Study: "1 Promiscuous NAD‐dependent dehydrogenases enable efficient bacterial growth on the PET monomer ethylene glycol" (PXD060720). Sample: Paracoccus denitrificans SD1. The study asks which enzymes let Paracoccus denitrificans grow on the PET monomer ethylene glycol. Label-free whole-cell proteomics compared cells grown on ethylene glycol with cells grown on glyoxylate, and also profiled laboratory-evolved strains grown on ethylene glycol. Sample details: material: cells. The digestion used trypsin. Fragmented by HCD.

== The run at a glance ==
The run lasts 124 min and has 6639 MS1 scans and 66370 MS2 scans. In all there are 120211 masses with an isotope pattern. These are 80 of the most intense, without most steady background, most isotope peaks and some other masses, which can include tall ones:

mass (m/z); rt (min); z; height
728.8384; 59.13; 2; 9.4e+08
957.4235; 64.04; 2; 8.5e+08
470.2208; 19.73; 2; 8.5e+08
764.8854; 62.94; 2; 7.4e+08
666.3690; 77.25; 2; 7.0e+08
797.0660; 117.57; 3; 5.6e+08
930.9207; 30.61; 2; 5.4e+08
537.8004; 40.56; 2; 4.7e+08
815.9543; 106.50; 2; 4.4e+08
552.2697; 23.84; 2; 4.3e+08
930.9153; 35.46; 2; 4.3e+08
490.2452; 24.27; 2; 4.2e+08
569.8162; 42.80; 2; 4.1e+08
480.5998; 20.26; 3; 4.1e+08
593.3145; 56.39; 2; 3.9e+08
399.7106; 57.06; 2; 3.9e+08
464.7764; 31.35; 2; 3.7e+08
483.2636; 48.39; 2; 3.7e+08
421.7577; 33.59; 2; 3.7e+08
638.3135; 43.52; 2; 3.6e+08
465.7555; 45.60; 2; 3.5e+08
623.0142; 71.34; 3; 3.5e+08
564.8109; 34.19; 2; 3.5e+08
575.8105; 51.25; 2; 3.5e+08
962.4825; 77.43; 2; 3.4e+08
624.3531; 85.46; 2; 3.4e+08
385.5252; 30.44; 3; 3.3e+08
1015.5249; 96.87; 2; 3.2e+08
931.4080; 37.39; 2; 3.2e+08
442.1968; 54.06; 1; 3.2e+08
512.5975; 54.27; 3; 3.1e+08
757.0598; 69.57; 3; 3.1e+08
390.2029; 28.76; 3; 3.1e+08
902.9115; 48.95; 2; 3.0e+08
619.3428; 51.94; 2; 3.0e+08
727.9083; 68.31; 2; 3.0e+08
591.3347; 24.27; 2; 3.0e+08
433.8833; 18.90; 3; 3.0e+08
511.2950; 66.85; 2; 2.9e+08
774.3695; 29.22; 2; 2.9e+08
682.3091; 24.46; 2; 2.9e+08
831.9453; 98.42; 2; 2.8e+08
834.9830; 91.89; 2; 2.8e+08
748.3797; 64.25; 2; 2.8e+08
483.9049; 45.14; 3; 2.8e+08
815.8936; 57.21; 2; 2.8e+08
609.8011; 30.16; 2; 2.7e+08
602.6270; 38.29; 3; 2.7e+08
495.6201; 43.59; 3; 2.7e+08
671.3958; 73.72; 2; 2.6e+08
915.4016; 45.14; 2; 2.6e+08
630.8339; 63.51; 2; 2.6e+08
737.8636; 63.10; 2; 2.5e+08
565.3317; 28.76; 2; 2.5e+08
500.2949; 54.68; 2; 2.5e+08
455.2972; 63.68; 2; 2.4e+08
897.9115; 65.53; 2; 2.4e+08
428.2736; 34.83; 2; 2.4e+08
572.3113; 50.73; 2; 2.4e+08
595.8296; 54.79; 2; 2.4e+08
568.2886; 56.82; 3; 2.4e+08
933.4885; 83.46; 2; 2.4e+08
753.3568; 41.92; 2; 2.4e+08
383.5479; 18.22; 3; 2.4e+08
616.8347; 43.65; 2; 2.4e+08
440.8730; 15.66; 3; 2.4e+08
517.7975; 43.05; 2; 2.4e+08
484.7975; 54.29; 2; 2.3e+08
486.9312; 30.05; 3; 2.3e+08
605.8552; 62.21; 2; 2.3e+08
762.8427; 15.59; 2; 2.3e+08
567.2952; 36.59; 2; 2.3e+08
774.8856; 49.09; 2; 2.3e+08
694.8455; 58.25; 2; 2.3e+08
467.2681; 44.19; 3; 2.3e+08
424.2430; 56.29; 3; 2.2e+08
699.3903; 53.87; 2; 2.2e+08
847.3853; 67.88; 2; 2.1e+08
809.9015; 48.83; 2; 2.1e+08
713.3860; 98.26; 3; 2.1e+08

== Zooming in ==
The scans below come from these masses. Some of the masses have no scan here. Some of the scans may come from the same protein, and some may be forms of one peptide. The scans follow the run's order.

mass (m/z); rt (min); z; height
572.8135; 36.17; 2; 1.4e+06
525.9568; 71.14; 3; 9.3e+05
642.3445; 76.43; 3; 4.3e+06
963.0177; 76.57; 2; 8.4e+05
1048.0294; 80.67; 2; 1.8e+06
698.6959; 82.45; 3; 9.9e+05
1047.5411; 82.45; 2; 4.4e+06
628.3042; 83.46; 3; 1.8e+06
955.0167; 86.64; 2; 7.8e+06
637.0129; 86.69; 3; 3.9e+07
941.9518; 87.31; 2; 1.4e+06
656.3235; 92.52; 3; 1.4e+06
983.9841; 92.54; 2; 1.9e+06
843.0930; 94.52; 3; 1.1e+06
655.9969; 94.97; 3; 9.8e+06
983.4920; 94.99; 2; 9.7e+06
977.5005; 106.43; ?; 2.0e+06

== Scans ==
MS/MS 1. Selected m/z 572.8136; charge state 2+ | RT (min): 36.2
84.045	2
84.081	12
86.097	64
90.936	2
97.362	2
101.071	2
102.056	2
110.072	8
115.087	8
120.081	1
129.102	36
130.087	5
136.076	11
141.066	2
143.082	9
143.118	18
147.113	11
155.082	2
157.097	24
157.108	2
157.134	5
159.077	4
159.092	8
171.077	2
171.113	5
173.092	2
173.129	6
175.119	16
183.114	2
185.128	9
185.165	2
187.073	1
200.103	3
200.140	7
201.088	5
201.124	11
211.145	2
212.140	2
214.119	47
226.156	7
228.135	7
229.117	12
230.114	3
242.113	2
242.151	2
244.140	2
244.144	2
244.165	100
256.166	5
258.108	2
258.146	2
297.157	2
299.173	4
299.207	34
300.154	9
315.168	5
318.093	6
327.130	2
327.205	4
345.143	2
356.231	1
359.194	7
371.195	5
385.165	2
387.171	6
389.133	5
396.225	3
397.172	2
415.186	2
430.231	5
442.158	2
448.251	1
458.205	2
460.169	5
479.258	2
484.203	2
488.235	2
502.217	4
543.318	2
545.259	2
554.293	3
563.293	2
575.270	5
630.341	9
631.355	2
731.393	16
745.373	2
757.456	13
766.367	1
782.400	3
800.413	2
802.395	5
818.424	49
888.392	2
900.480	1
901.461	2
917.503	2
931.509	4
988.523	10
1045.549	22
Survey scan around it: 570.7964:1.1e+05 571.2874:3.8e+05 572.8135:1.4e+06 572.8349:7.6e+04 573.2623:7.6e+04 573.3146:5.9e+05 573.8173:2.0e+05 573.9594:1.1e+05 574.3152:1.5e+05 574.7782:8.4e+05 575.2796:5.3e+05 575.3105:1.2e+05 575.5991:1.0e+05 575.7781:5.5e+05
Matched peaks:
K-17 immonium: 84.081
L/I immonium: 86.097
a2: 129.102
y1-17: 130.087
internal GL-28: 143.118
y1: 147.113
b2: 157.097
internal LA-28: 157.134
internal AD-28: 159.077
internal GL: 171.113
internal LS-28: 173.129
internal LS-18: 183.114
internal LA: 185.128
internal AD: 187.073
internal LS: 201.124
b3: 214.119
y2-18: 226.156
internal GGL: 228.135
y2: 244.165
internal GLS: 258.146
a4: 299.207
internal LAD: 300.154
internal GGLS: 315.168
b4: 327.205
y3: 359.194
b5-18: 396.225
y4: 430.231
y5: 543.318
y6: 630.341
y7: 731.393
y8-18: 800.413
y8: 818.424
b10: 901.461
y9: 931.509
y10: 988.523
y11: 1045.549
Best hit: VGGLSTSLADPK
ID confidence: 0.99
From: Polysaccharide export protein (Pden_1559, A1B2B5)

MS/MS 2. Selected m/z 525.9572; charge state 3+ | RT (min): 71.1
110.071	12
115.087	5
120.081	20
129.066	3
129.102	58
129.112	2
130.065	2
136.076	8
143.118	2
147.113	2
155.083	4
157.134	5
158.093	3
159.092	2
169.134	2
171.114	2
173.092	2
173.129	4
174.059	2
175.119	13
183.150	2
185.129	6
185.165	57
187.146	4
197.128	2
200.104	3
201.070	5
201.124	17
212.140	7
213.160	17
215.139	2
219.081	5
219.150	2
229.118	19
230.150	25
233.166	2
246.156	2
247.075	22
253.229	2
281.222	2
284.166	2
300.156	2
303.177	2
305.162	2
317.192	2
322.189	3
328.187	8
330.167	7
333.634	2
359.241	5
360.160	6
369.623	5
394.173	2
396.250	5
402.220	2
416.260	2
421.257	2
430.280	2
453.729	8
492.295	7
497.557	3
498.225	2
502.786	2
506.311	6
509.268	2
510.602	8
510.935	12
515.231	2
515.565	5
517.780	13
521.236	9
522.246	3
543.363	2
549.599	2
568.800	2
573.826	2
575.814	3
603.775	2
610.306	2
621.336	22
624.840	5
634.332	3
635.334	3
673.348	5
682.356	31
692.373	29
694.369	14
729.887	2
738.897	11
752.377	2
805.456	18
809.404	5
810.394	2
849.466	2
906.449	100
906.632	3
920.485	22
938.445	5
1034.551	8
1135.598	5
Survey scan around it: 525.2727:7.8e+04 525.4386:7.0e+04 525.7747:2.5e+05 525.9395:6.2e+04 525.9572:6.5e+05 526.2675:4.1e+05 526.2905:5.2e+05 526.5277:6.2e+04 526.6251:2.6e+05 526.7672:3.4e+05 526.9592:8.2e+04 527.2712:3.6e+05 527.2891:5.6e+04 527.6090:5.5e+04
Matched peaks:
F immonium: 120.081
R immonium: 129.112
internal LA-28: 157.134
y1-17: 158.093
y1: 175.119
internal LA: 185.129
a2: 185.165
internal LT-28: 187.146
internal LT-18: 197.128
internal LD-28: 201.124
internal TK-18: 212.140
b2: 213.160
internal LT: 215.139
internal LD: 229.118
internal TK: 230.150
y2: 246.156
b3: 328.187
internal DLT: 330.167
y3: 359.241
y8(2+): 453.729
y4: 506.311
y9-17(2+): 509.268
y9(2+): 517.780
y11(2+): 624.840
y12-18(2+): 673.348
y12(2+): 682.356
b13-18(2+): 692.373
y6: 694.369
y13-18(2+): 729.887
y13(2+): 738.897
y7: 809.404
y8: 906.449
y9: 1034.551
y10: 1135.598
Best hit: VLDLTKPDGMFLAR
ID confidence: 0.99
From: Polysaccharide export protein (Pden_1559, A1B2B5)

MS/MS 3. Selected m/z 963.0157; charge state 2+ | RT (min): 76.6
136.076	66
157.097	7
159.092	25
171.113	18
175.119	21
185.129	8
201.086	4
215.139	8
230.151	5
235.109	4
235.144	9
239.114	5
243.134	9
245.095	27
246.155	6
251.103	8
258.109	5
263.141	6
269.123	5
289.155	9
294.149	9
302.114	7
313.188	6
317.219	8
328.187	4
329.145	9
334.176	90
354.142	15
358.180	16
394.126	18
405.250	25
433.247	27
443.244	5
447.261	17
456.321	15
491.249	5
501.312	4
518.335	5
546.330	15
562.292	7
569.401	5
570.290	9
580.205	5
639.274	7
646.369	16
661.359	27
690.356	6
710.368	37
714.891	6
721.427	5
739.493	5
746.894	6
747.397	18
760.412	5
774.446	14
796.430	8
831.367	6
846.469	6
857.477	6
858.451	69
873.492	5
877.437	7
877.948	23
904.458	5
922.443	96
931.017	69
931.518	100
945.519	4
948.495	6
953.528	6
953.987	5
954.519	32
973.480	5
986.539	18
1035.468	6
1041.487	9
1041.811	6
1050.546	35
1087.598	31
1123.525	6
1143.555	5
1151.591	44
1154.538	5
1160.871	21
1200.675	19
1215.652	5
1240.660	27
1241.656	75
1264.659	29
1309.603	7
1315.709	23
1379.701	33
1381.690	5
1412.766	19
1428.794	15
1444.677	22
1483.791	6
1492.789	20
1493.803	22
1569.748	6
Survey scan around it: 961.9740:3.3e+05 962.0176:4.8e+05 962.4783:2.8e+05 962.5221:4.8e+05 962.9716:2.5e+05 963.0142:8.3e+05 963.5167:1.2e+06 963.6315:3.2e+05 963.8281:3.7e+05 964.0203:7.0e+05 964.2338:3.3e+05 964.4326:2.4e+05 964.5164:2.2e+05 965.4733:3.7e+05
Matched peaks:
Y immonium: 136.076
b2: 171.113
y1: 175.119
internal LA: 185.129
internal LT: 215.139
internal TK: 230.151
internal AY: 235.109
internal YV-28: 235.144
y2: 246.155
internal YV: 263.141
internal VLD: 328.187
b3: 334.176
a4: 405.250
b4: 433.247
internal AYVL: 447.261
internal YVLD: 491.249
a5: 518.335
b5: 546.330
y6-64: 646.369
b6: 661.359
y12(2+): 690.356
y6: 710.368
y13(2+): 746.894
b7: 774.446
y14(2+): 796.430
b8-18: 857.477
y8-64: 858.451
y8: 922.443
precursor-64(2+): 931.017
precursor-64(2+) isotope: 931.518
y9-64: 986.539
y9: 1050.546
y10-64: 1087.598
y10: 1151.591
y11-64: 1200.675
b11: 1215.652
y11: 1264.659
y12-64: 1315.709
y12: 1379.701
y13-64: 1428.794
y13: 1492.789
y13 isotope: 1493.803
Best hit: VAYVLDLTKPDGM(ox)FLAR
ID confidence: 0.99
From: Polysaccharide export protein (Pden_1559, A1B2B5)

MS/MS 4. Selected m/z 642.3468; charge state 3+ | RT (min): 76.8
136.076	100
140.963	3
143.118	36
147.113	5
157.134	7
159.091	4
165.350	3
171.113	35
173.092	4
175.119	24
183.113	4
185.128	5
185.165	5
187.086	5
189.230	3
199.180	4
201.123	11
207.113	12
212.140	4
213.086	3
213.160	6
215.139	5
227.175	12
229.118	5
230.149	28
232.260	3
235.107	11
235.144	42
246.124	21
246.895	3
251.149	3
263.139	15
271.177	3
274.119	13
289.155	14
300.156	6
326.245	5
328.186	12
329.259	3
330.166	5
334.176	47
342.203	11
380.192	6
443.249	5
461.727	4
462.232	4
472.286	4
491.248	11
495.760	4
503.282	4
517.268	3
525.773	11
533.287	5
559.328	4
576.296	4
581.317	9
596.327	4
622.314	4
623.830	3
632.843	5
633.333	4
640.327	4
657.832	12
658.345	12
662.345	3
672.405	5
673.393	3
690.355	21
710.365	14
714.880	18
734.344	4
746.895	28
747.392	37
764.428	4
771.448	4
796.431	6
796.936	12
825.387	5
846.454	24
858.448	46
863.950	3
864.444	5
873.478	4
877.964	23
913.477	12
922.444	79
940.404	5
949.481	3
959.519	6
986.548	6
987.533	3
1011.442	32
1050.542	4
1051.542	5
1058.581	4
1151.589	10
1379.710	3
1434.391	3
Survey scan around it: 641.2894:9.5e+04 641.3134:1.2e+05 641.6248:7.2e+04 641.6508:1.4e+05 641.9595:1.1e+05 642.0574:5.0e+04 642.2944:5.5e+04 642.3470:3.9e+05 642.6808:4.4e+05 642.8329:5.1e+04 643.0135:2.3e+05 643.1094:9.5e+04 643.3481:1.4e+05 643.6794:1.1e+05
Same neutral mass as scan 3, in a different charge state and at about the same time. The peaks in common include that scan's y6, y8, y9, y10, y12, y12(2+), y13(2+) and y14(2+).
Matched peaks:
Y immonium: 136.076
a2: 143.118
internal LA-28: 157.134
b2: 171.113
y1: 175.119
internal LA: 185.128
internal VL-28: 185.165
internal LD-28: 201.123
internal AY-28: 207.113
internal TK-18: 212.140
internal PD: 213.086
internal VL: 213.160
internal LT: 215.139
internal LD: 229.118
internal TK: 230.149
internal AY: 235.107
internal YV-28: 235.144
internal YV: 263.139
internal VLD: 328.186
internal DLT: 330.166
b3: 334.176
internal LDL: 342.203
internal LDLT: 443.249
y8(2+): 461.727
y8(2+) isotope: 462.232
internal YVLD: 491.248
y9(2+): 525.773
y10(2+): 576.296
y11-18(2+): 623.830
y11(2+): 632.843
y12(2+): 690.355
y6: 710.365
y13(2+): 746.895
y13(2+) isotope: 747.392
y14-64(2+): 764.428
y14(2+): 796.431
y14(2+) isotope: 796.936
y7: 825.387
y8-64: 858.448
y15(2+): 877.964
y16(2+): 913.477
y8: 922.444
b9-17: 986.548
y9: 1050.542
y9 isotope: 1051.542
y10: 1151.589
y12: 1379.710
Best hit: VAYVLDLTKPDGM(ox)FLAR
ID confidence: 0.99
From: Polysaccharide export protein (Pden_1559, A1B2B5)

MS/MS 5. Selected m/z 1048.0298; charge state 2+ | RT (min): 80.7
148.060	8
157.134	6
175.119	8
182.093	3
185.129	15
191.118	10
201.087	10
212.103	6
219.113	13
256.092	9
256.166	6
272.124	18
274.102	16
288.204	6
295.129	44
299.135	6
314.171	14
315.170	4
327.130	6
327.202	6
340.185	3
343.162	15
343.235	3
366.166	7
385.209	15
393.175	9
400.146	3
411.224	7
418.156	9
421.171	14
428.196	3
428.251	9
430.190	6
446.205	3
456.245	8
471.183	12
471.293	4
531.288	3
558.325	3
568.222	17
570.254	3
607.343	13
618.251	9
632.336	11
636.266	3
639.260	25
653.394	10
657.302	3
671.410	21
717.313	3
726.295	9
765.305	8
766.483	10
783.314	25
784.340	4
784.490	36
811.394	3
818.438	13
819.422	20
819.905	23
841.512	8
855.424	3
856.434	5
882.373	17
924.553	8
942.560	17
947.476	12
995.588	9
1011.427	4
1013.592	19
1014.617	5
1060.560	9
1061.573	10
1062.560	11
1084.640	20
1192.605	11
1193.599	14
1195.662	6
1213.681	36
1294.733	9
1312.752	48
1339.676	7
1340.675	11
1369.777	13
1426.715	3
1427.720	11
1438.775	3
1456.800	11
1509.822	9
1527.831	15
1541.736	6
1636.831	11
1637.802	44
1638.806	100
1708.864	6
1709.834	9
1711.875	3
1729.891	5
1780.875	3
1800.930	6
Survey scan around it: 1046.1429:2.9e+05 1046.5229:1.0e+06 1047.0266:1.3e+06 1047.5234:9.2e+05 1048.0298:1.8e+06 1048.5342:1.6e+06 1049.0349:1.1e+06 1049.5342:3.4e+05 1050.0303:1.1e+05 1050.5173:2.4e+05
Matched peaks:
y1: 148.060
internal AF-28: 191.118
internal AE: 201.087
internal AF: 219.113
internal SAN(deam)-18: 256.092
internal AAE: 272.124
internal SAN(deam): 274.102
y2: 295.129
b3: 343.235
y3: 366.166
internal N(deam)SAF: 421.171
b4: 471.293
b5: 558.325
y5: 568.222
b12(2+): 607.343
y6: 639.260
b6-18: 653.394
b6: 671.410
y7: 726.295
y8-18: 765.305
b7-18: 766.483
y8: 783.314
b7: 784.490
b8: 841.512
y9: 882.373
b9-18: 924.553
b9: 942.560
b10-18: 995.588
y10: 1011.427
b10: 1013.592
b11: 1084.640
b12-18: 1195.662
b12: 1213.681
b13-18: 1294.733
b13: 1312.752
b14: 1369.777
b15-18: 1438.775
b15: 1456.800
b16-18: 1509.822
b16: 1527.831
b18-18: 1711.875
b18: 1729.891
b19: 1800.930
Best hit: KTLQSILGTAAEVGSAN(deam)SAFE
ID confidence: 0.95
From: Polysaccharide export protein (Pden_1559, A1B2B5)

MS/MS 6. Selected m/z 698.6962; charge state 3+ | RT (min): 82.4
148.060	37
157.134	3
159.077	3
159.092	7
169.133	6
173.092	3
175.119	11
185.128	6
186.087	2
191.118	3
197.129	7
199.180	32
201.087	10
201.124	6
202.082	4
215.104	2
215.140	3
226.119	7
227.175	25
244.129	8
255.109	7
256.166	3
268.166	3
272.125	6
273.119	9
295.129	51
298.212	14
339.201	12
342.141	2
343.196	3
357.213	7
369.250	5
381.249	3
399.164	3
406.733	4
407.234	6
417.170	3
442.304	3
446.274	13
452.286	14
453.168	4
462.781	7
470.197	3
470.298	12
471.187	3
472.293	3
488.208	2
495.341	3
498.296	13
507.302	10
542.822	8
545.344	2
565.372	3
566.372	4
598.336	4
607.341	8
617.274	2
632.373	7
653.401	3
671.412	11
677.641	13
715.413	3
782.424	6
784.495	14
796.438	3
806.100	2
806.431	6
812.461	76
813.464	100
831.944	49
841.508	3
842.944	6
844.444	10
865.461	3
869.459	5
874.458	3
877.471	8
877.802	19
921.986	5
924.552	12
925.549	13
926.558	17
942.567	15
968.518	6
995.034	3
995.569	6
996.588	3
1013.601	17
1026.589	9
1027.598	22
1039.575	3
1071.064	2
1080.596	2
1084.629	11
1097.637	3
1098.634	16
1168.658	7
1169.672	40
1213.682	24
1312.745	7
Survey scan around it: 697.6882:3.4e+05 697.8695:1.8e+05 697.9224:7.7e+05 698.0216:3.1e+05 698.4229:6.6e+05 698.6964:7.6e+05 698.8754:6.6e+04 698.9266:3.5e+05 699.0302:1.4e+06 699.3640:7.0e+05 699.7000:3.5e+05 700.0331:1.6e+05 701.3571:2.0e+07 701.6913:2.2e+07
Relative to scan 5, this peptide measures about 0.98 Da lighter. The peaks in common include that scan's b9, b10, b11, b12, b12(2+), b13, y1 and y2.
Matched peaks:
y1: 148.060
internal TAA-18: 226.119
internal TAA: 244.129
internal SAN-18: 255.109
internal AAE: 272.125
internal SAN: 273.119
y2: 295.129
internal TLQ: 343.196
b9-18(2+): 462.781
b10-18(2+): 498.296
b10(2+): 507.302
b11(2+): 542.822
b12-18(2+): 598.336
b12(2+): 607.341
b6-18: 653.401
b6: 671.412
b7: 784.495
b8: 841.508
b9-18: 924.552
b9-17: 925.549
b9: 942.567
b10-17: 996.588
b10: 1013.601
b11: 1084.629
b12: 1213.682
b13: 1312.745
Best hit: KTLQSILGTAAEVGSANSAFE
ID confidence: 0.99
From: Polysaccharide export protein (Pden_1559, A1B2B5)

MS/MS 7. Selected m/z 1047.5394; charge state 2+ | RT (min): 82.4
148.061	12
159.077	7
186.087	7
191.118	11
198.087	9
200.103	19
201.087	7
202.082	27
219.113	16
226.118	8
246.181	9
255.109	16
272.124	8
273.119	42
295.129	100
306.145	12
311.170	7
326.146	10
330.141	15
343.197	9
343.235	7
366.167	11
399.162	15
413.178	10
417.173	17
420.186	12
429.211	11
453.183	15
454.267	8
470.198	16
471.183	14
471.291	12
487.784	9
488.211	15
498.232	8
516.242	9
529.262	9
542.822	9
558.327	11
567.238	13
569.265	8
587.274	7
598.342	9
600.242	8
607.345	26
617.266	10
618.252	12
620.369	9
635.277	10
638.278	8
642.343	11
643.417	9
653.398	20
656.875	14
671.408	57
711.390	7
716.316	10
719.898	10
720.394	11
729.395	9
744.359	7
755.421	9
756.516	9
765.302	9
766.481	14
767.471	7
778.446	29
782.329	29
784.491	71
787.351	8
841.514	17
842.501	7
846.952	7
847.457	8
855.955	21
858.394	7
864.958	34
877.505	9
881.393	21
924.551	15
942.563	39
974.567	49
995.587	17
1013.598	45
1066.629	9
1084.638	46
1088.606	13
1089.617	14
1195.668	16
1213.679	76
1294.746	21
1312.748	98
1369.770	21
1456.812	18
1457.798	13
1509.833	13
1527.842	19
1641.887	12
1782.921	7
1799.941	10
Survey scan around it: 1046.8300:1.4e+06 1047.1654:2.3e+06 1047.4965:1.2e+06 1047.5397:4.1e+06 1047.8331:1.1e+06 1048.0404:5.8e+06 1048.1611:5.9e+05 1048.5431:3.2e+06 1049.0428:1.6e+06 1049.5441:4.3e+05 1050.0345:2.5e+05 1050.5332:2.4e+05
The same neutral mass as scan 6, in a different charge state and at about the same time. Recurring here: scan 6's b10, b11, b11(2+), b12, b12(2+), b13, y1 and y2.
Matched peaks:
y1: 148.061
internal GT: 159.077
internal AN: 186.087
internal AF-28: 191.118
internal AE: 201.087
internal NS: 202.082
internal AF: 219.113
internal SAN-18: 255.109
internal AAE: 272.124
internal SAN: 273.119
y2: 295.129
internal SAF: 306.145
internal GSAN: 330.141
internal TLQ: 343.197
b3: 343.235
y3: 366.167
internal NSAF: 420.186
b4-17: 454.267
b4: 471.291
b11(2+): 542.822
b5: 558.327
y5: 567.238
b12-18(2+): 598.342
b12(2+): 607.345
y6: 638.278
a6: 643.417
b6-18: 653.398
b13(2+): 656.875
b6: 671.408
b15-18(2+): 719.898
b15-17(2+): 720.394
b16-18(2+): 755.421
y8-17: 765.302
b7-18: 766.481
b7-17: 767.471
y8: 782.329
b7: 784.491
b8: 841.514
b18-18(2+): 855.955
b18(2+): 864.958
y9: 881.393
b9-18: 924.551
b9: 942.563
b10-18: 995.587
b10: 1013.598
b11-18: 1066.629
b11: 1084.638
b12-18: 1195.668
b12: 1213.679
b13-18: 1294.746
b13: 1312.748
b14: 1369.770
b15: 1456.812
b16-18: 1509.833
b16: 1527.842
b17: 1641.887
b19-17: 1782.921
b19: 1799.941
Best hit: KTLQSILGTAAEVGSANSAFE
ID confidence: 0.99
From: Polysaccharide export protein (Pden_1559, A1B2B5)

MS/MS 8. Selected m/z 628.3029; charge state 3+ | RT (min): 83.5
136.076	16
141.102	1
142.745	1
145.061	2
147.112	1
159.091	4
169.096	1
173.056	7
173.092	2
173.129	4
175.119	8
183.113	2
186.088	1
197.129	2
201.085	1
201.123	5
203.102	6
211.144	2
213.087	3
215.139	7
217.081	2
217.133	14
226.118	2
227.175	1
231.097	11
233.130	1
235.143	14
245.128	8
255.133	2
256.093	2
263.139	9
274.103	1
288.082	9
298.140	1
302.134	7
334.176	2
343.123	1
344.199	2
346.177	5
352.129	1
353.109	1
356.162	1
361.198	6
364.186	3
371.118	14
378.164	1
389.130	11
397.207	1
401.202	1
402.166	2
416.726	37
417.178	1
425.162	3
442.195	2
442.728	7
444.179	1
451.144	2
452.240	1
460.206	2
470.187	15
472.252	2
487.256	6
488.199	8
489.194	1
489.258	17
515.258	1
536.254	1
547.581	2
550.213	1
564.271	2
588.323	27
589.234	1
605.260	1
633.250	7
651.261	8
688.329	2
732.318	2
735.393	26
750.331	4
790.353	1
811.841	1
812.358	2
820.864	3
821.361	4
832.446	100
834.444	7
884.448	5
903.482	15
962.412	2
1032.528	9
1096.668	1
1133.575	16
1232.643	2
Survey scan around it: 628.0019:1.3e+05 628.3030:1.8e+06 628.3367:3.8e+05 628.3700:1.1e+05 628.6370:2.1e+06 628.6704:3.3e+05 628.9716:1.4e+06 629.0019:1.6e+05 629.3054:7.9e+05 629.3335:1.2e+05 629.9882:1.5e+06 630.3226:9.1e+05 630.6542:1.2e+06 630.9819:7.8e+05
Matched peaks:
Y immonium: 136.076
internal AP-28: 141.102
a2: 145.061
W immonium: 159.091
internal AP: 169.096
b2: 173.056
internal EA-28: 173.092
internal TV-28: 173.129
y1: 175.119
internal TV-18: 183.113
internal EA: 201.085
internal TV: 201.123
internal TE-28: 203.102
internal TE-18: 213.087
internal DT: 217.081
internal PF-28: 217.133
internal TE: 231.097
internal VY-28: 235.143
internal PF: 245.128
internal GDT-18: 256.093
internal VY: 263.139
internal GDT: 274.103
b3: 288.082
internal EAP: 298.140
internal TEA: 302.134
internal PFV: 344.199
internal TVY-18: 346.177
y2: 361.198
internal TVY: 364.186
b4-18: 371.118
b4: 389.130
internal VTEA: 401.202
y6(2+): 416.726
y7(2+): 452.240
a5: 460.206
b5-18: 470.187
internal PFVQ: 472.252
b5: 488.199
y3: 489.258
y4: 588.323
b6-18: 633.250
b6: 651.261
b7-18: 732.318
y5: 735.393
b7: 750.331
y6: 832.446
y7: 903.482
b9-18: 962.412
y8: 1032.528
y9: 1133.575
y10: 1232.643
Best hit: DGDTVYVTEAPFVQWR
ID confidence: 0.99
From: Polysaccharide export protein (Pden_1559, A1B2B5)

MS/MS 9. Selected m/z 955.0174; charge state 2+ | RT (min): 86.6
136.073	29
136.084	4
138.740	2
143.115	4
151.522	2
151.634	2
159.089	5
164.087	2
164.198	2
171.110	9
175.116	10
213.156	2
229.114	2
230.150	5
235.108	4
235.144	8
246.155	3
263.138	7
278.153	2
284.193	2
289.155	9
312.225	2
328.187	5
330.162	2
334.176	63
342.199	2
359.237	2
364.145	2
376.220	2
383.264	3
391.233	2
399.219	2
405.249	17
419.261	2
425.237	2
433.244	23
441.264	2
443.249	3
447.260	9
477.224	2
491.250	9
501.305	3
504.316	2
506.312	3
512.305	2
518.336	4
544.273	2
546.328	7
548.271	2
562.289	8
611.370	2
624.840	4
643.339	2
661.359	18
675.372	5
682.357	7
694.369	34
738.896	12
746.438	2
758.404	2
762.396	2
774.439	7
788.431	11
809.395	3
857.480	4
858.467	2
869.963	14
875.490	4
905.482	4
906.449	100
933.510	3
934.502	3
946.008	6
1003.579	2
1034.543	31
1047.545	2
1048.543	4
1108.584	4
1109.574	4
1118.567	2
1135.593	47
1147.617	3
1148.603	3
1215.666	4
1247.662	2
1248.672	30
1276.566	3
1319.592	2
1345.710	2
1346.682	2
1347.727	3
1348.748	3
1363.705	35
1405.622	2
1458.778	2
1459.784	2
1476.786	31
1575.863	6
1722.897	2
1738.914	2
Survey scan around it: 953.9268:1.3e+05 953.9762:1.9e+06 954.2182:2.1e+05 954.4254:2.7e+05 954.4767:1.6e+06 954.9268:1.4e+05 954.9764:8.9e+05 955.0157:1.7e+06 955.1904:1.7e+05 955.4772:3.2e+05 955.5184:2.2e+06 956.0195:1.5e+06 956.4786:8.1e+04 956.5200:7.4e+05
Compared with scan 3, this peptide measures about 16.00 Da lighter. Recurring here: scan 3's b3, b4, b5, b6, b7, b11, y1 and y2. Shifted by that mass: that scan's y6 to 694.369, y8 to 906.449, y9 to 1034.543, y10 to 1135.593, y11 to 1248.672.
Matched peaks:
Y immonium: 136.073
a2: 143.115
b2: 171.110
y1: 175.116
internal TK: 230.150
internal AY: 235.108
internal YV-28: 235.144
y2: 246.155
internal YV: 263.138
internal VLD: 328.187
b3: 334.176
internal LDL: 342.199
y3: 359.237
internal YVL: 376.220
a4: 405.249
b4: 433.244
internal LDLT: 443.249
internal AYVL: 447.260
internal YVLD: 491.250
y4: 506.312
a5: 518.336
b5: 546.328
y11(2+): 624.840
b6-18: 643.339
b6: 661.359
y12(2+): 682.357
y6: 694.369
y13(2+): 738.896
b7: 774.439
y14(2+): 788.431
y7: 809.395
b8-18: 857.480
y15(2+): 869.963
b8: 875.490
y16(2+): 905.482
y8: 906.449
precursor-18(2+): 946.008
b9: 1003.579
y9: 1034.543
y10-17: 1118.567
y10: 1135.593
b11: 1215.666
y11: 1248.672
y12-17: 1346.682
y12: 1363.705
y13-18: 1458.778
y13-18 isotope: 1459.784
y13: 1476.786
y14: 1575.863
y15: 1738.914
Best hit: VAYVLDLTKPDGMFLAR
ID confidence: 0.99
From: Polysaccharide export protein (Pden_1559, A1B2B5)

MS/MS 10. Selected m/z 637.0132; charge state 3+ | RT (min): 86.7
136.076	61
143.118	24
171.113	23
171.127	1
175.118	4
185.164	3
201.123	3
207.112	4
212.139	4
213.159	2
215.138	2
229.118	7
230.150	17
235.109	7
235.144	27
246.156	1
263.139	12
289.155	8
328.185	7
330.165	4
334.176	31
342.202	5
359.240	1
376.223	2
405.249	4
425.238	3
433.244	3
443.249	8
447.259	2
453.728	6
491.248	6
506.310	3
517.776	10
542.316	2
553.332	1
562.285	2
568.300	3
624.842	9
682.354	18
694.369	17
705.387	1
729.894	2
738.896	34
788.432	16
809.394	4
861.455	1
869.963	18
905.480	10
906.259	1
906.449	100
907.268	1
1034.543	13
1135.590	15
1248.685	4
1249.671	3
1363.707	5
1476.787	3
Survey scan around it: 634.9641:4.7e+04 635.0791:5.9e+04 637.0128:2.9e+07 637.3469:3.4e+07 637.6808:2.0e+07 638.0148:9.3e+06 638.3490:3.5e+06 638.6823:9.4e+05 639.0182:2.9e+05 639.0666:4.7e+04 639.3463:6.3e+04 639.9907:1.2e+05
The same neutral mass as scan 9, in a different charge state and at about the same time. Shared peaks include that scan's y11(2+), y12, y12(2+), y13, y13(2+), y14(2+), y15(2+) and y16(2+).
Matched peaks:
Y immonium: 136.076
a2: 143.118
b2: 171.113
y1: 175.118
internal VL-28: 185.164
internal LD-28: 201.123
internal AY-28: 207.112
internal TK-18: 212.139
internal VL: 213.159
internal LT: 215.138
internal LD: 229.118
internal TK: 230.150
internal AY: 235.109
internal YV-28: 235.144
y2: 246.156
internal YV: 263.139
internal VLD: 328.185
internal DLT: 330.165
b3: 334.176
internal LDL: 342.202
y3: 359.240
internal YVL: 376.223
a4: 405.249
b4: 433.244
internal LDLT: 443.249
internal AYVL: 447.259
y8(2+): 453.728
internal YVLD: 491.248
y4: 506.310
y9(2+): 517.776
y10(2+): 568.300
y11(2+): 624.842
y12(2+): 682.354
y6: 694.369
y13-18(2+): 729.894
y13(2+): 738.896
y14(2+): 788.432
y7: 809.394
y15-17(2+): 861.455
y15(2+): 869.963
y16(2+): 905.480
y8: 906.449
y9: 1034.543
y10: 1135.590
y11: 1248.685
y12: 1363.707
y13: 1476.787
Best hit: VAYVLDLTKPDGMFLAR
ID confidence: 0.99
From: Polysaccharide export protein (Pden_1559, A1B2B5)

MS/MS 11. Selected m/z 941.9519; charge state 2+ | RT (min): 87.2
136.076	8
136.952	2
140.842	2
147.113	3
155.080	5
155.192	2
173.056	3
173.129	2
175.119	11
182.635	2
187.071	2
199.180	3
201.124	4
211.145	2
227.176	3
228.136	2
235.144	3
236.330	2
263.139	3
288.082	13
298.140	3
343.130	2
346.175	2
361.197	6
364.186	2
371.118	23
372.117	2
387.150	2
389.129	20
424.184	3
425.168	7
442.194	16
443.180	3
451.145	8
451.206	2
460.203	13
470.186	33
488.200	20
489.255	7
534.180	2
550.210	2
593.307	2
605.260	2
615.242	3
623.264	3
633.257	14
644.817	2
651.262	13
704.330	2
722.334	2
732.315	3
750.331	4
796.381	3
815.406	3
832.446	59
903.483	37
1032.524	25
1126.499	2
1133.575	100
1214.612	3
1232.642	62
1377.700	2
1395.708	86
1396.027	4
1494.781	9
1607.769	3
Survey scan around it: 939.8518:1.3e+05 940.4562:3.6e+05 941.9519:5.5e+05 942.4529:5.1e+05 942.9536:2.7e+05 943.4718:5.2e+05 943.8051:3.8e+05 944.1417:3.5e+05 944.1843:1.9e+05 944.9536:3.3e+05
The same neutral mass as scan 8, at another charge, but 4 min later. Shared peaks include scan 8's y1, y2, y3, y6, y7, y8, y9 and y10.
Matched peaks:
Y immonium: 136.076
b2: 173.056
internal TV-28: 173.129
y1: 175.119
internal TV: 201.124
internal VQ: 228.136
internal VY-28: 235.144
internal VY: 263.139
b3: 288.082
internal EAP: 298.140
internal TVY-18: 346.175
y2: 361.197
internal TVY: 364.186
b4-18: 371.118
b4: 389.129
a5: 460.203
b5-18: 470.186
b5: 488.200
y3: 489.255
a6: 623.264
b6-18: 633.257
b6: 651.262
a7: 722.334
b7-18: 732.315
b7: 750.331
y6: 832.446
y7: 903.483
y8: 1032.524
y9: 1133.575
y10: 1232.642
y11-18: 1377.700
y11: 1395.708
y12: 1494.781
Best hit: DGDTVYVTEAPFVQWR
ID confidence: 0.99
From: Polysaccharide export protein (Pden_1559, A1B2B5)

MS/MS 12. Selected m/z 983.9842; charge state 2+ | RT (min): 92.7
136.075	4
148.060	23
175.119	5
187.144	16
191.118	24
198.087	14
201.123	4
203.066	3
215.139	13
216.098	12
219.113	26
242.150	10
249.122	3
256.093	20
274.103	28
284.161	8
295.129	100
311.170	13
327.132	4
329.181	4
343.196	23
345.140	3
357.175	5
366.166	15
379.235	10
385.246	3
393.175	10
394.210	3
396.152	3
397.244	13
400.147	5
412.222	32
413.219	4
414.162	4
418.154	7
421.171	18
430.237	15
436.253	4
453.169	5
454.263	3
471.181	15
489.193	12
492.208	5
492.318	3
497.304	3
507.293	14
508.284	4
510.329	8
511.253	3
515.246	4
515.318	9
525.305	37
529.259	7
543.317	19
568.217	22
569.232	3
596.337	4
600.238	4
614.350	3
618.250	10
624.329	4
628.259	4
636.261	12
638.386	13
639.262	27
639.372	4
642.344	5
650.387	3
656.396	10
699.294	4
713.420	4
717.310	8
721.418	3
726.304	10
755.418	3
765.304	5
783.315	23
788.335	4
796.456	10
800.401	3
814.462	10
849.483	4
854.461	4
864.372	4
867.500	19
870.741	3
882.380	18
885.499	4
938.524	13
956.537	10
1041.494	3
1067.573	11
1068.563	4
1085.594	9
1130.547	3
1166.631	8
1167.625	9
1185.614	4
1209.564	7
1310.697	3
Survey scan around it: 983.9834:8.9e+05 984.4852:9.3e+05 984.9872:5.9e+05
Relative to scan 5, this peptide measures about 128.09 Da lighter. The peaks in common include that scan's y1, y2, y3, y5, y6, y7, y8 and y9. Shifted by that mass: scan 5's b3 to 215.139 (b2 here), b4 to 343.196 (b3 here), b5 to 430.237 (b4 here), b6 to 543.317 (b5 here), b7 to 656.396 (b6 here).
Matched peaks:
y1: 148.060
a2: 187.144
internal AF-28: 191.118
internal QS-18: 198.087
internal SI: 201.123
internal N(deam)S: 203.066
b2: 215.139
internal QS: 216.098
internal AF: 219.113
internal LQ: 242.150
internal SAN(deam)-18: 256.093
internal SAN(deam): 274.103
y2: 295.129
internal LQS-18: 311.170
internal LQS: 329.181
b3: 343.196
internal AN(deam)SA: 345.140
internal AEVG: 357.175
y3: 366.166
internal ILGT: 385.246
b4-18: 412.222
internal N(deam)SAF: 421.171
b4: 430.237
a5: 515.318
b5-18: 525.305
b5: 543.317
y5: 568.217
b6-18: 638.386
y6: 639.262
b6-17: 639.372
b6: 656.396
b7: 713.420
y7: 726.304
y8-18: 765.304
y8: 783.315
b8-18: 796.456
b8: 814.462
y9-18: 864.372
b9-18: 867.500
y9: 882.380
b9: 885.499
b10-18: 938.524
b10: 956.537
b11-18: 1067.573
b11-17: 1068.563
b11: 1085.594
b12-18: 1166.631
b12-17: 1167.625
b14-18: 1310.697
Best hit: TLQSILGTAAEVGSAN(deam)SAFE
ID confidence: 0.95
From: Polysaccharide export protein (Pden_1559, A1B2B5)

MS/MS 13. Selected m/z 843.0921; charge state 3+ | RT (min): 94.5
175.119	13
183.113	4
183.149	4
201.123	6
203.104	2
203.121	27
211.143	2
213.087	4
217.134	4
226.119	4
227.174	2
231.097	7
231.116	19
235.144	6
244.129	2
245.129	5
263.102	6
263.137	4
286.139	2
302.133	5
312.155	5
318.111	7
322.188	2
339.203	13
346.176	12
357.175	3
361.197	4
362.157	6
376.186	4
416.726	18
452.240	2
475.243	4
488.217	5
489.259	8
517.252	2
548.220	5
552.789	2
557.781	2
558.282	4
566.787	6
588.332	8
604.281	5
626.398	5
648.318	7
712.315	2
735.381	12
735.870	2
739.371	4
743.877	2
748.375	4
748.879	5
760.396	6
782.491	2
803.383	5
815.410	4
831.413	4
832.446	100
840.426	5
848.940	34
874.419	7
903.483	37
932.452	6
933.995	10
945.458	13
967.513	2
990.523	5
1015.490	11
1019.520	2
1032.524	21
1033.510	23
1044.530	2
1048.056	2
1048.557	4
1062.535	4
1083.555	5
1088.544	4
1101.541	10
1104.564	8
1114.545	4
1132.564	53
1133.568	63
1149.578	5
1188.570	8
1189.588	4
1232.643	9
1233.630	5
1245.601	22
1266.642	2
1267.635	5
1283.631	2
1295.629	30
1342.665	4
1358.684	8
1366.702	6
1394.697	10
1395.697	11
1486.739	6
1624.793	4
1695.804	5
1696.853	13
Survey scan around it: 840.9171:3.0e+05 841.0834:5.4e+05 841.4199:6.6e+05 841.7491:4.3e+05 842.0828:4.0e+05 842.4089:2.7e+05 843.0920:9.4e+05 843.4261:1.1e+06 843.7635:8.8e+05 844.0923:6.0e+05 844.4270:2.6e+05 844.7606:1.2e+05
Relative to scan 11, the neutral mass is about 644.37 Da heavier. Shared peaks include scan 11's y2, y3, y6, y7, y8, y9, y10 and y11. Moved by the same mass: that scan's b3 to 932.452 (b8 here), b4 to 1033.510 (b9 here), b5 to 1132.564 (b10 here), b6 to 1295.629 (b11 here), b7 to 1394.697 (b12 here).
Matched peaks:
y1: 175.119
internal TV-18: 183.113
internal TV: 201.123
internal TE-28: 203.104
internal TE-18: 213.087
internal II: 227.174
internal TE: 231.097
internal VY-28: 235.144
y3(2+): 245.129
b2: 263.102
internal VY: 263.137
internal TEA: 302.133
y2: 361.197
b3: 376.186
y6(2+): 416.726
y7(2+): 452.240
y3: 489.259
b9(2+): 517.252
b10-18(2+): 557.781
b10-17(2+): 558.282
b10(2+): 566.787
y4: 588.332
b11(2+): 648.318
y5: 735.381
b13-18(2+): 739.371
b13(2+): 748.375
b13(2+) isotope: 748.879
b6: 760.396
y6-17: 815.410
y6: 832.446
y7: 903.483
b8: 932.452
b9-18: 1015.490
y8: 1032.524
b9: 1033.510
a10: 1104.564
b10-18: 1114.545
b10: 1132.564
y9: 1133.568
y10: 1232.643
a11: 1267.635
b11: 1295.629
a12: 1366.702
b12: 1394.697
y11: 1395.697
b14: 1624.793
b15: 1695.804
Best hit: DFIIRDGDTVYVTEAPFVQWR
ID confidence: 0.99
From: Polysaccharide export protein (Pden_1559, A1B2B5)

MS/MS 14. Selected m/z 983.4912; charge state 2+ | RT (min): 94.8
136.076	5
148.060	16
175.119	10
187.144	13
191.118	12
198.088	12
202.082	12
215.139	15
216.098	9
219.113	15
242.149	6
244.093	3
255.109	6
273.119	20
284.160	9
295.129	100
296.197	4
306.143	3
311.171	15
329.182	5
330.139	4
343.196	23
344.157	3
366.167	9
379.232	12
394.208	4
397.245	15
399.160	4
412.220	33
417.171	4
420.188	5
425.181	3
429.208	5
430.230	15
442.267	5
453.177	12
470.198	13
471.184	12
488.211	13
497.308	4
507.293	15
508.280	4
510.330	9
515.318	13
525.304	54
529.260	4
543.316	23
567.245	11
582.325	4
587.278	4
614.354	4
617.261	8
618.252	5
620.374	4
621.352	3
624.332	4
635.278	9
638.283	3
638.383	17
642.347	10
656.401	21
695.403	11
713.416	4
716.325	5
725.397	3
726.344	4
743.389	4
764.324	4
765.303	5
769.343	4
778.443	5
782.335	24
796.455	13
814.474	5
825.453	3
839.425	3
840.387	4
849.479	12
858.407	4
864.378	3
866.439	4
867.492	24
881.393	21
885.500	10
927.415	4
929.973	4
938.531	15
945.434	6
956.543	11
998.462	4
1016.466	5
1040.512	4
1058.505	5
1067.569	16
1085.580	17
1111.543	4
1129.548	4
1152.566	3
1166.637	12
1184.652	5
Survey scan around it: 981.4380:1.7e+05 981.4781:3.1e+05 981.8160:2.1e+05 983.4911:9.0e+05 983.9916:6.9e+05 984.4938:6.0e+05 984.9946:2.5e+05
Compared with scan 12, the neutral mass is about 0.99 Da lighter. The peaks in common include scan 12's b7, b8, b9, b10, b11, y1, y2 and y3. Shifted by that mass: scan 12's y5 to 567.245, y6 to 638.283, y8 to 782.335, y9 to 881.393.
Matched peaks:
y1: 148.060
a2: 187.144
internal AF-28: 191.118
internal QS-18: 198.088
internal NS: 202.082
b2: 215.139
internal QS: 216.098
internal AF: 219.113
internal LQ: 242.149
internal SAN-18: 255.109
internal SAN: 273.119
y2: 295.129
internal SAF: 306.143
internal LQS-18: 311.171
internal LQS: 329.182
internal GSAN: 330.139
b3: 343.196
internal ANSA: 344.157
y3: 366.167
b4-18: 412.220
internal NSAF: 420.188
b4: 430.230
internal LQSI: 442.267
a5: 515.318
b5-18: 525.304
b5: 543.316
y5: 567.245
y6: 638.283
b6-18: 638.383
b6: 656.401
b7-18: 695.403
b7: 713.416
y8-18: 764.324
y8-17: 765.303
y8: 782.335
b8-18: 796.455
b8: 814.474
y9-17: 864.378
b9-18: 867.492
y9: 881.393
b9: 885.500
b10-18: 938.531
b10: 956.543
b11-18: 1067.569
b11: 1085.580
b12-18: 1166.637
b12: 1184.652
Best hit: TLQSILGTAAEVGSANSAFE
ID confidence: 0.99
From: Polysaccharide export protein (Pden_1559, A1B2B5)

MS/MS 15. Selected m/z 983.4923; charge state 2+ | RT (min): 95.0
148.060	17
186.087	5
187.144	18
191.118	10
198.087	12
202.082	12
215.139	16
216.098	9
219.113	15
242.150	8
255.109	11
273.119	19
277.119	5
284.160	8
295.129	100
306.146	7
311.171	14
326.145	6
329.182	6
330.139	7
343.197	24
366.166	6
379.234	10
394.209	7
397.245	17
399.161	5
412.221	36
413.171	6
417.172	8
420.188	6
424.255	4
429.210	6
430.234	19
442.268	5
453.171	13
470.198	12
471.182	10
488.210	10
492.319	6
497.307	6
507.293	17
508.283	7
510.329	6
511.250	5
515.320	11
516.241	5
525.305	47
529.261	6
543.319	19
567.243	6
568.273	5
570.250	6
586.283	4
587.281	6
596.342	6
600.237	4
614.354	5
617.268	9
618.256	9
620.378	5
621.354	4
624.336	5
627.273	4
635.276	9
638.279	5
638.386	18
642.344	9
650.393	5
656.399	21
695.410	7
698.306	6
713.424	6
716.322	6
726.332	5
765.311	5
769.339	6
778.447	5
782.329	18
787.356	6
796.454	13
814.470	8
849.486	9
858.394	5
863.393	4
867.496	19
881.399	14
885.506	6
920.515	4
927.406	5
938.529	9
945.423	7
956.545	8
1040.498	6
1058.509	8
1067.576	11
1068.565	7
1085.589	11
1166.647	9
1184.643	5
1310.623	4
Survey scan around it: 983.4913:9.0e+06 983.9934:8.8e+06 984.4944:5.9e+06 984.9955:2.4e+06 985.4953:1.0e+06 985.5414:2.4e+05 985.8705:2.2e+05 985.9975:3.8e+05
Same precursor as scan 14 and at about the same time. Recurring here: scan 14's b12, y1, y2, y3, y5, y6, y8 and y9.
Matched peaks:
y1: 148.060
internal AN: 186.087
a2: 187.144
internal AF-28: 191.118
internal QS-18: 198.087
internal NS: 202.082
b2: 215.139
internal QS: 216.098
internal AF: 219.113
internal LQ: 242.150
internal SAN-18: 255.109
internal SAN: 273.119
y2-18: 277.119
y2: 295.129
internal SAF: 306.146
internal LQS-18: 311.171
internal LQS: 329.182
internal GSAN: 330.139
b3: 343.197
y3: 366.166
b4-18: 412.221
internal NSAF: 420.188
b4: 430.234
internal LQSI: 442.268
a5: 515.320
b5-18: 525.305
b5: 543.319
y5: 567.243
y6: 638.279
b6-18: 638.386
b6: 656.399
b7-18: 695.410
b7: 713.424
y8-17: 765.311
y8: 782.329
b8-18: 796.454
b8: 814.470
y9-18: 863.393
b9-18: 867.496
y9: 881.399
b9: 885.506
b10-18: 938.529
b10: 956.545
b11-18: 1067.576
b11-17: 1068.565
b11: 1085.589
b12-18: 1166.647
b12: 1184.643
Best hit: TLQSILGTAAEVGSANSAFE
ID confidence: 0.99
From: Polysaccharide export protein (Pden_1559, A1B2B5)

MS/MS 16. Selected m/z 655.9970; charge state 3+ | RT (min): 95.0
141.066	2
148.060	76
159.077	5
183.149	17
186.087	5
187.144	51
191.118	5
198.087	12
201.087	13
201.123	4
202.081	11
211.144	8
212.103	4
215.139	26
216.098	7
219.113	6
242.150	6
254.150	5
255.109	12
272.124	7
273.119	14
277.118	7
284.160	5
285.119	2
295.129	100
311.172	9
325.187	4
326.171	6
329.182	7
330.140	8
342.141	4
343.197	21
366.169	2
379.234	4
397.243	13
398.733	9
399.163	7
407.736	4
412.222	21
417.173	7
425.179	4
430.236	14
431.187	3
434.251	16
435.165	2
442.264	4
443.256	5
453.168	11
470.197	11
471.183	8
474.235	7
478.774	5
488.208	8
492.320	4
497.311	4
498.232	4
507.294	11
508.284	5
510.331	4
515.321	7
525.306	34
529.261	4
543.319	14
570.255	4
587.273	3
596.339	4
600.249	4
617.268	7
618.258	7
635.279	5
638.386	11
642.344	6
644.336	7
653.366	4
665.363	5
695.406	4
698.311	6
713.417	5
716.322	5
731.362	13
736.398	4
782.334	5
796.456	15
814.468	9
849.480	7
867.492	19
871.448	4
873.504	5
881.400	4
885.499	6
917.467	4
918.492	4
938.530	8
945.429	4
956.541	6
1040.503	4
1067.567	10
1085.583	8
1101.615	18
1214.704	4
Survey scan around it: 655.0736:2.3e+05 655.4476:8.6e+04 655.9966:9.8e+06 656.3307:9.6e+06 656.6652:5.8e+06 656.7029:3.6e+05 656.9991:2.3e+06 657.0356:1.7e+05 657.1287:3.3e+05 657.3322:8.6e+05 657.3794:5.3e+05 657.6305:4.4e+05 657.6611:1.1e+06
Same neutral mass as scan 15, at another charge and at about the same time. The peaks in common include scan 15's b9, b10, b11, y1, y2, y3, y8 and y9.
Matched peaks:
internal GT-18: 141.066
y1: 148.060
internal GT: 159.077
internal AN: 186.087
a2: 187.144
internal AF-28: 191.118
internal QS-18: 198.087
internal AE: 201.087
internal SI: 201.123
internal NS: 202.081
b2: 215.139
internal QS: 216.098
internal AF: 219.113
internal LQ: 242.150
internal SAN-18: 255.109
internal AAE: 272.124
internal SAN: 273.119
y2-18: 277.118
y2: 295.129
internal LQS-18: 311.172
b3-18: 325.187
b3-17: 326.171
internal LQS: 329.182
internal GSAN: 330.140
b3: 343.197
y3: 366.169
b4-18: 412.222
internal LQSI: 442.264
a5: 515.321
b5-18: 525.306
b5: 543.319
b6-18: 638.386
b7-18: 695.406
b7: 713.417
y8: 782.334
b8-18: 796.456
b8: 814.468
b9-18: 867.492
y9: 881.400
b9: 885.499
b10-18: 938.530
b10: 956.541
b11-18: 1067.567
b11: 1085.583
Best hit: TLQSILGTAAEVGSANSAFE
ID confidence: 0.99
From: Polysaccharide export protein (Pden_1559, A1B2B5)

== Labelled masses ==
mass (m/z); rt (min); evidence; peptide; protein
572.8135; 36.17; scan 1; VGGLSTSLADPK; Polysaccharide export protein (A1B2B5)
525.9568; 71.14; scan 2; VLDLTKPDGMFLAR; Polysaccharide export protein (A1B2B5)
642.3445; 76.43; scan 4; VAYVLDLTKPDGM(ox)FLAR; Polysaccharide export protein (A1B2B5)
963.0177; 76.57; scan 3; VAYVLDLTKPDGM(ox)FLAR; Polysaccharide export protein (A1B2B5)
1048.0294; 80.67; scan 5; KTLQSILGTAAEVGSAN(deam)SAFE; Polysaccharide export protein (A1B2B5)
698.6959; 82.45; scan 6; KTLQSILGTAAEVGSANSAFE; Polysaccharide export protein (A1B2B5)
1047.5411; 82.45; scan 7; KTLQSILGTAAEVGSANSAFE; Polysaccharide export protein (A1B2B5)
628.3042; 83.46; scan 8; DGDTVYVTEAPFVQWR; Polysaccharide export protein (A1B2B5)
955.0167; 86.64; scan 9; VAYVLDLTKPDGMFLAR; Polysaccharide export protein (A1B2B5)
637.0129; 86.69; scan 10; VAYVLDLTKPDGMFLAR; Polysaccharide export protein (A1B2B5)
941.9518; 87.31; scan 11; DGDTVYVTEAPFVQWR; Polysaccharide export protein (A1B2B5)
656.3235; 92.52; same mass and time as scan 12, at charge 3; TLQSILGTAAEVGSAN(deam)SAFE; Polysaccharide export protein (A1B2B5)
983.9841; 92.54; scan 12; TLQSILGTAAEVGSAN(deam)SAFE; Polysaccharide export protein (A1B2B5)
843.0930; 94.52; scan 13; DFIIRDGDTVYVTEAPFVQWR; Polysaccharide export protein (A1B2B5)
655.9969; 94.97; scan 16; TLQSILGTAAEVGSANSAFE; Polysaccharide export protein (A1B2B5)
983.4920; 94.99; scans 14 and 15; TLQSILGTAAEVGSANSAFE; Polysaccharide export protein (A1B2B5)
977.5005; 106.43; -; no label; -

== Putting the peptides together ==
- Scans 1, 2, 3, 4, 5, 6, 7, 8, 9, 10, 11, 12, 13, 14, 15 and 16: 7 peptides of Polysaccharide export protein (Pden_1559, A1B2B5). These scans cover residues 295-306 and 334-392 of its 392 residues.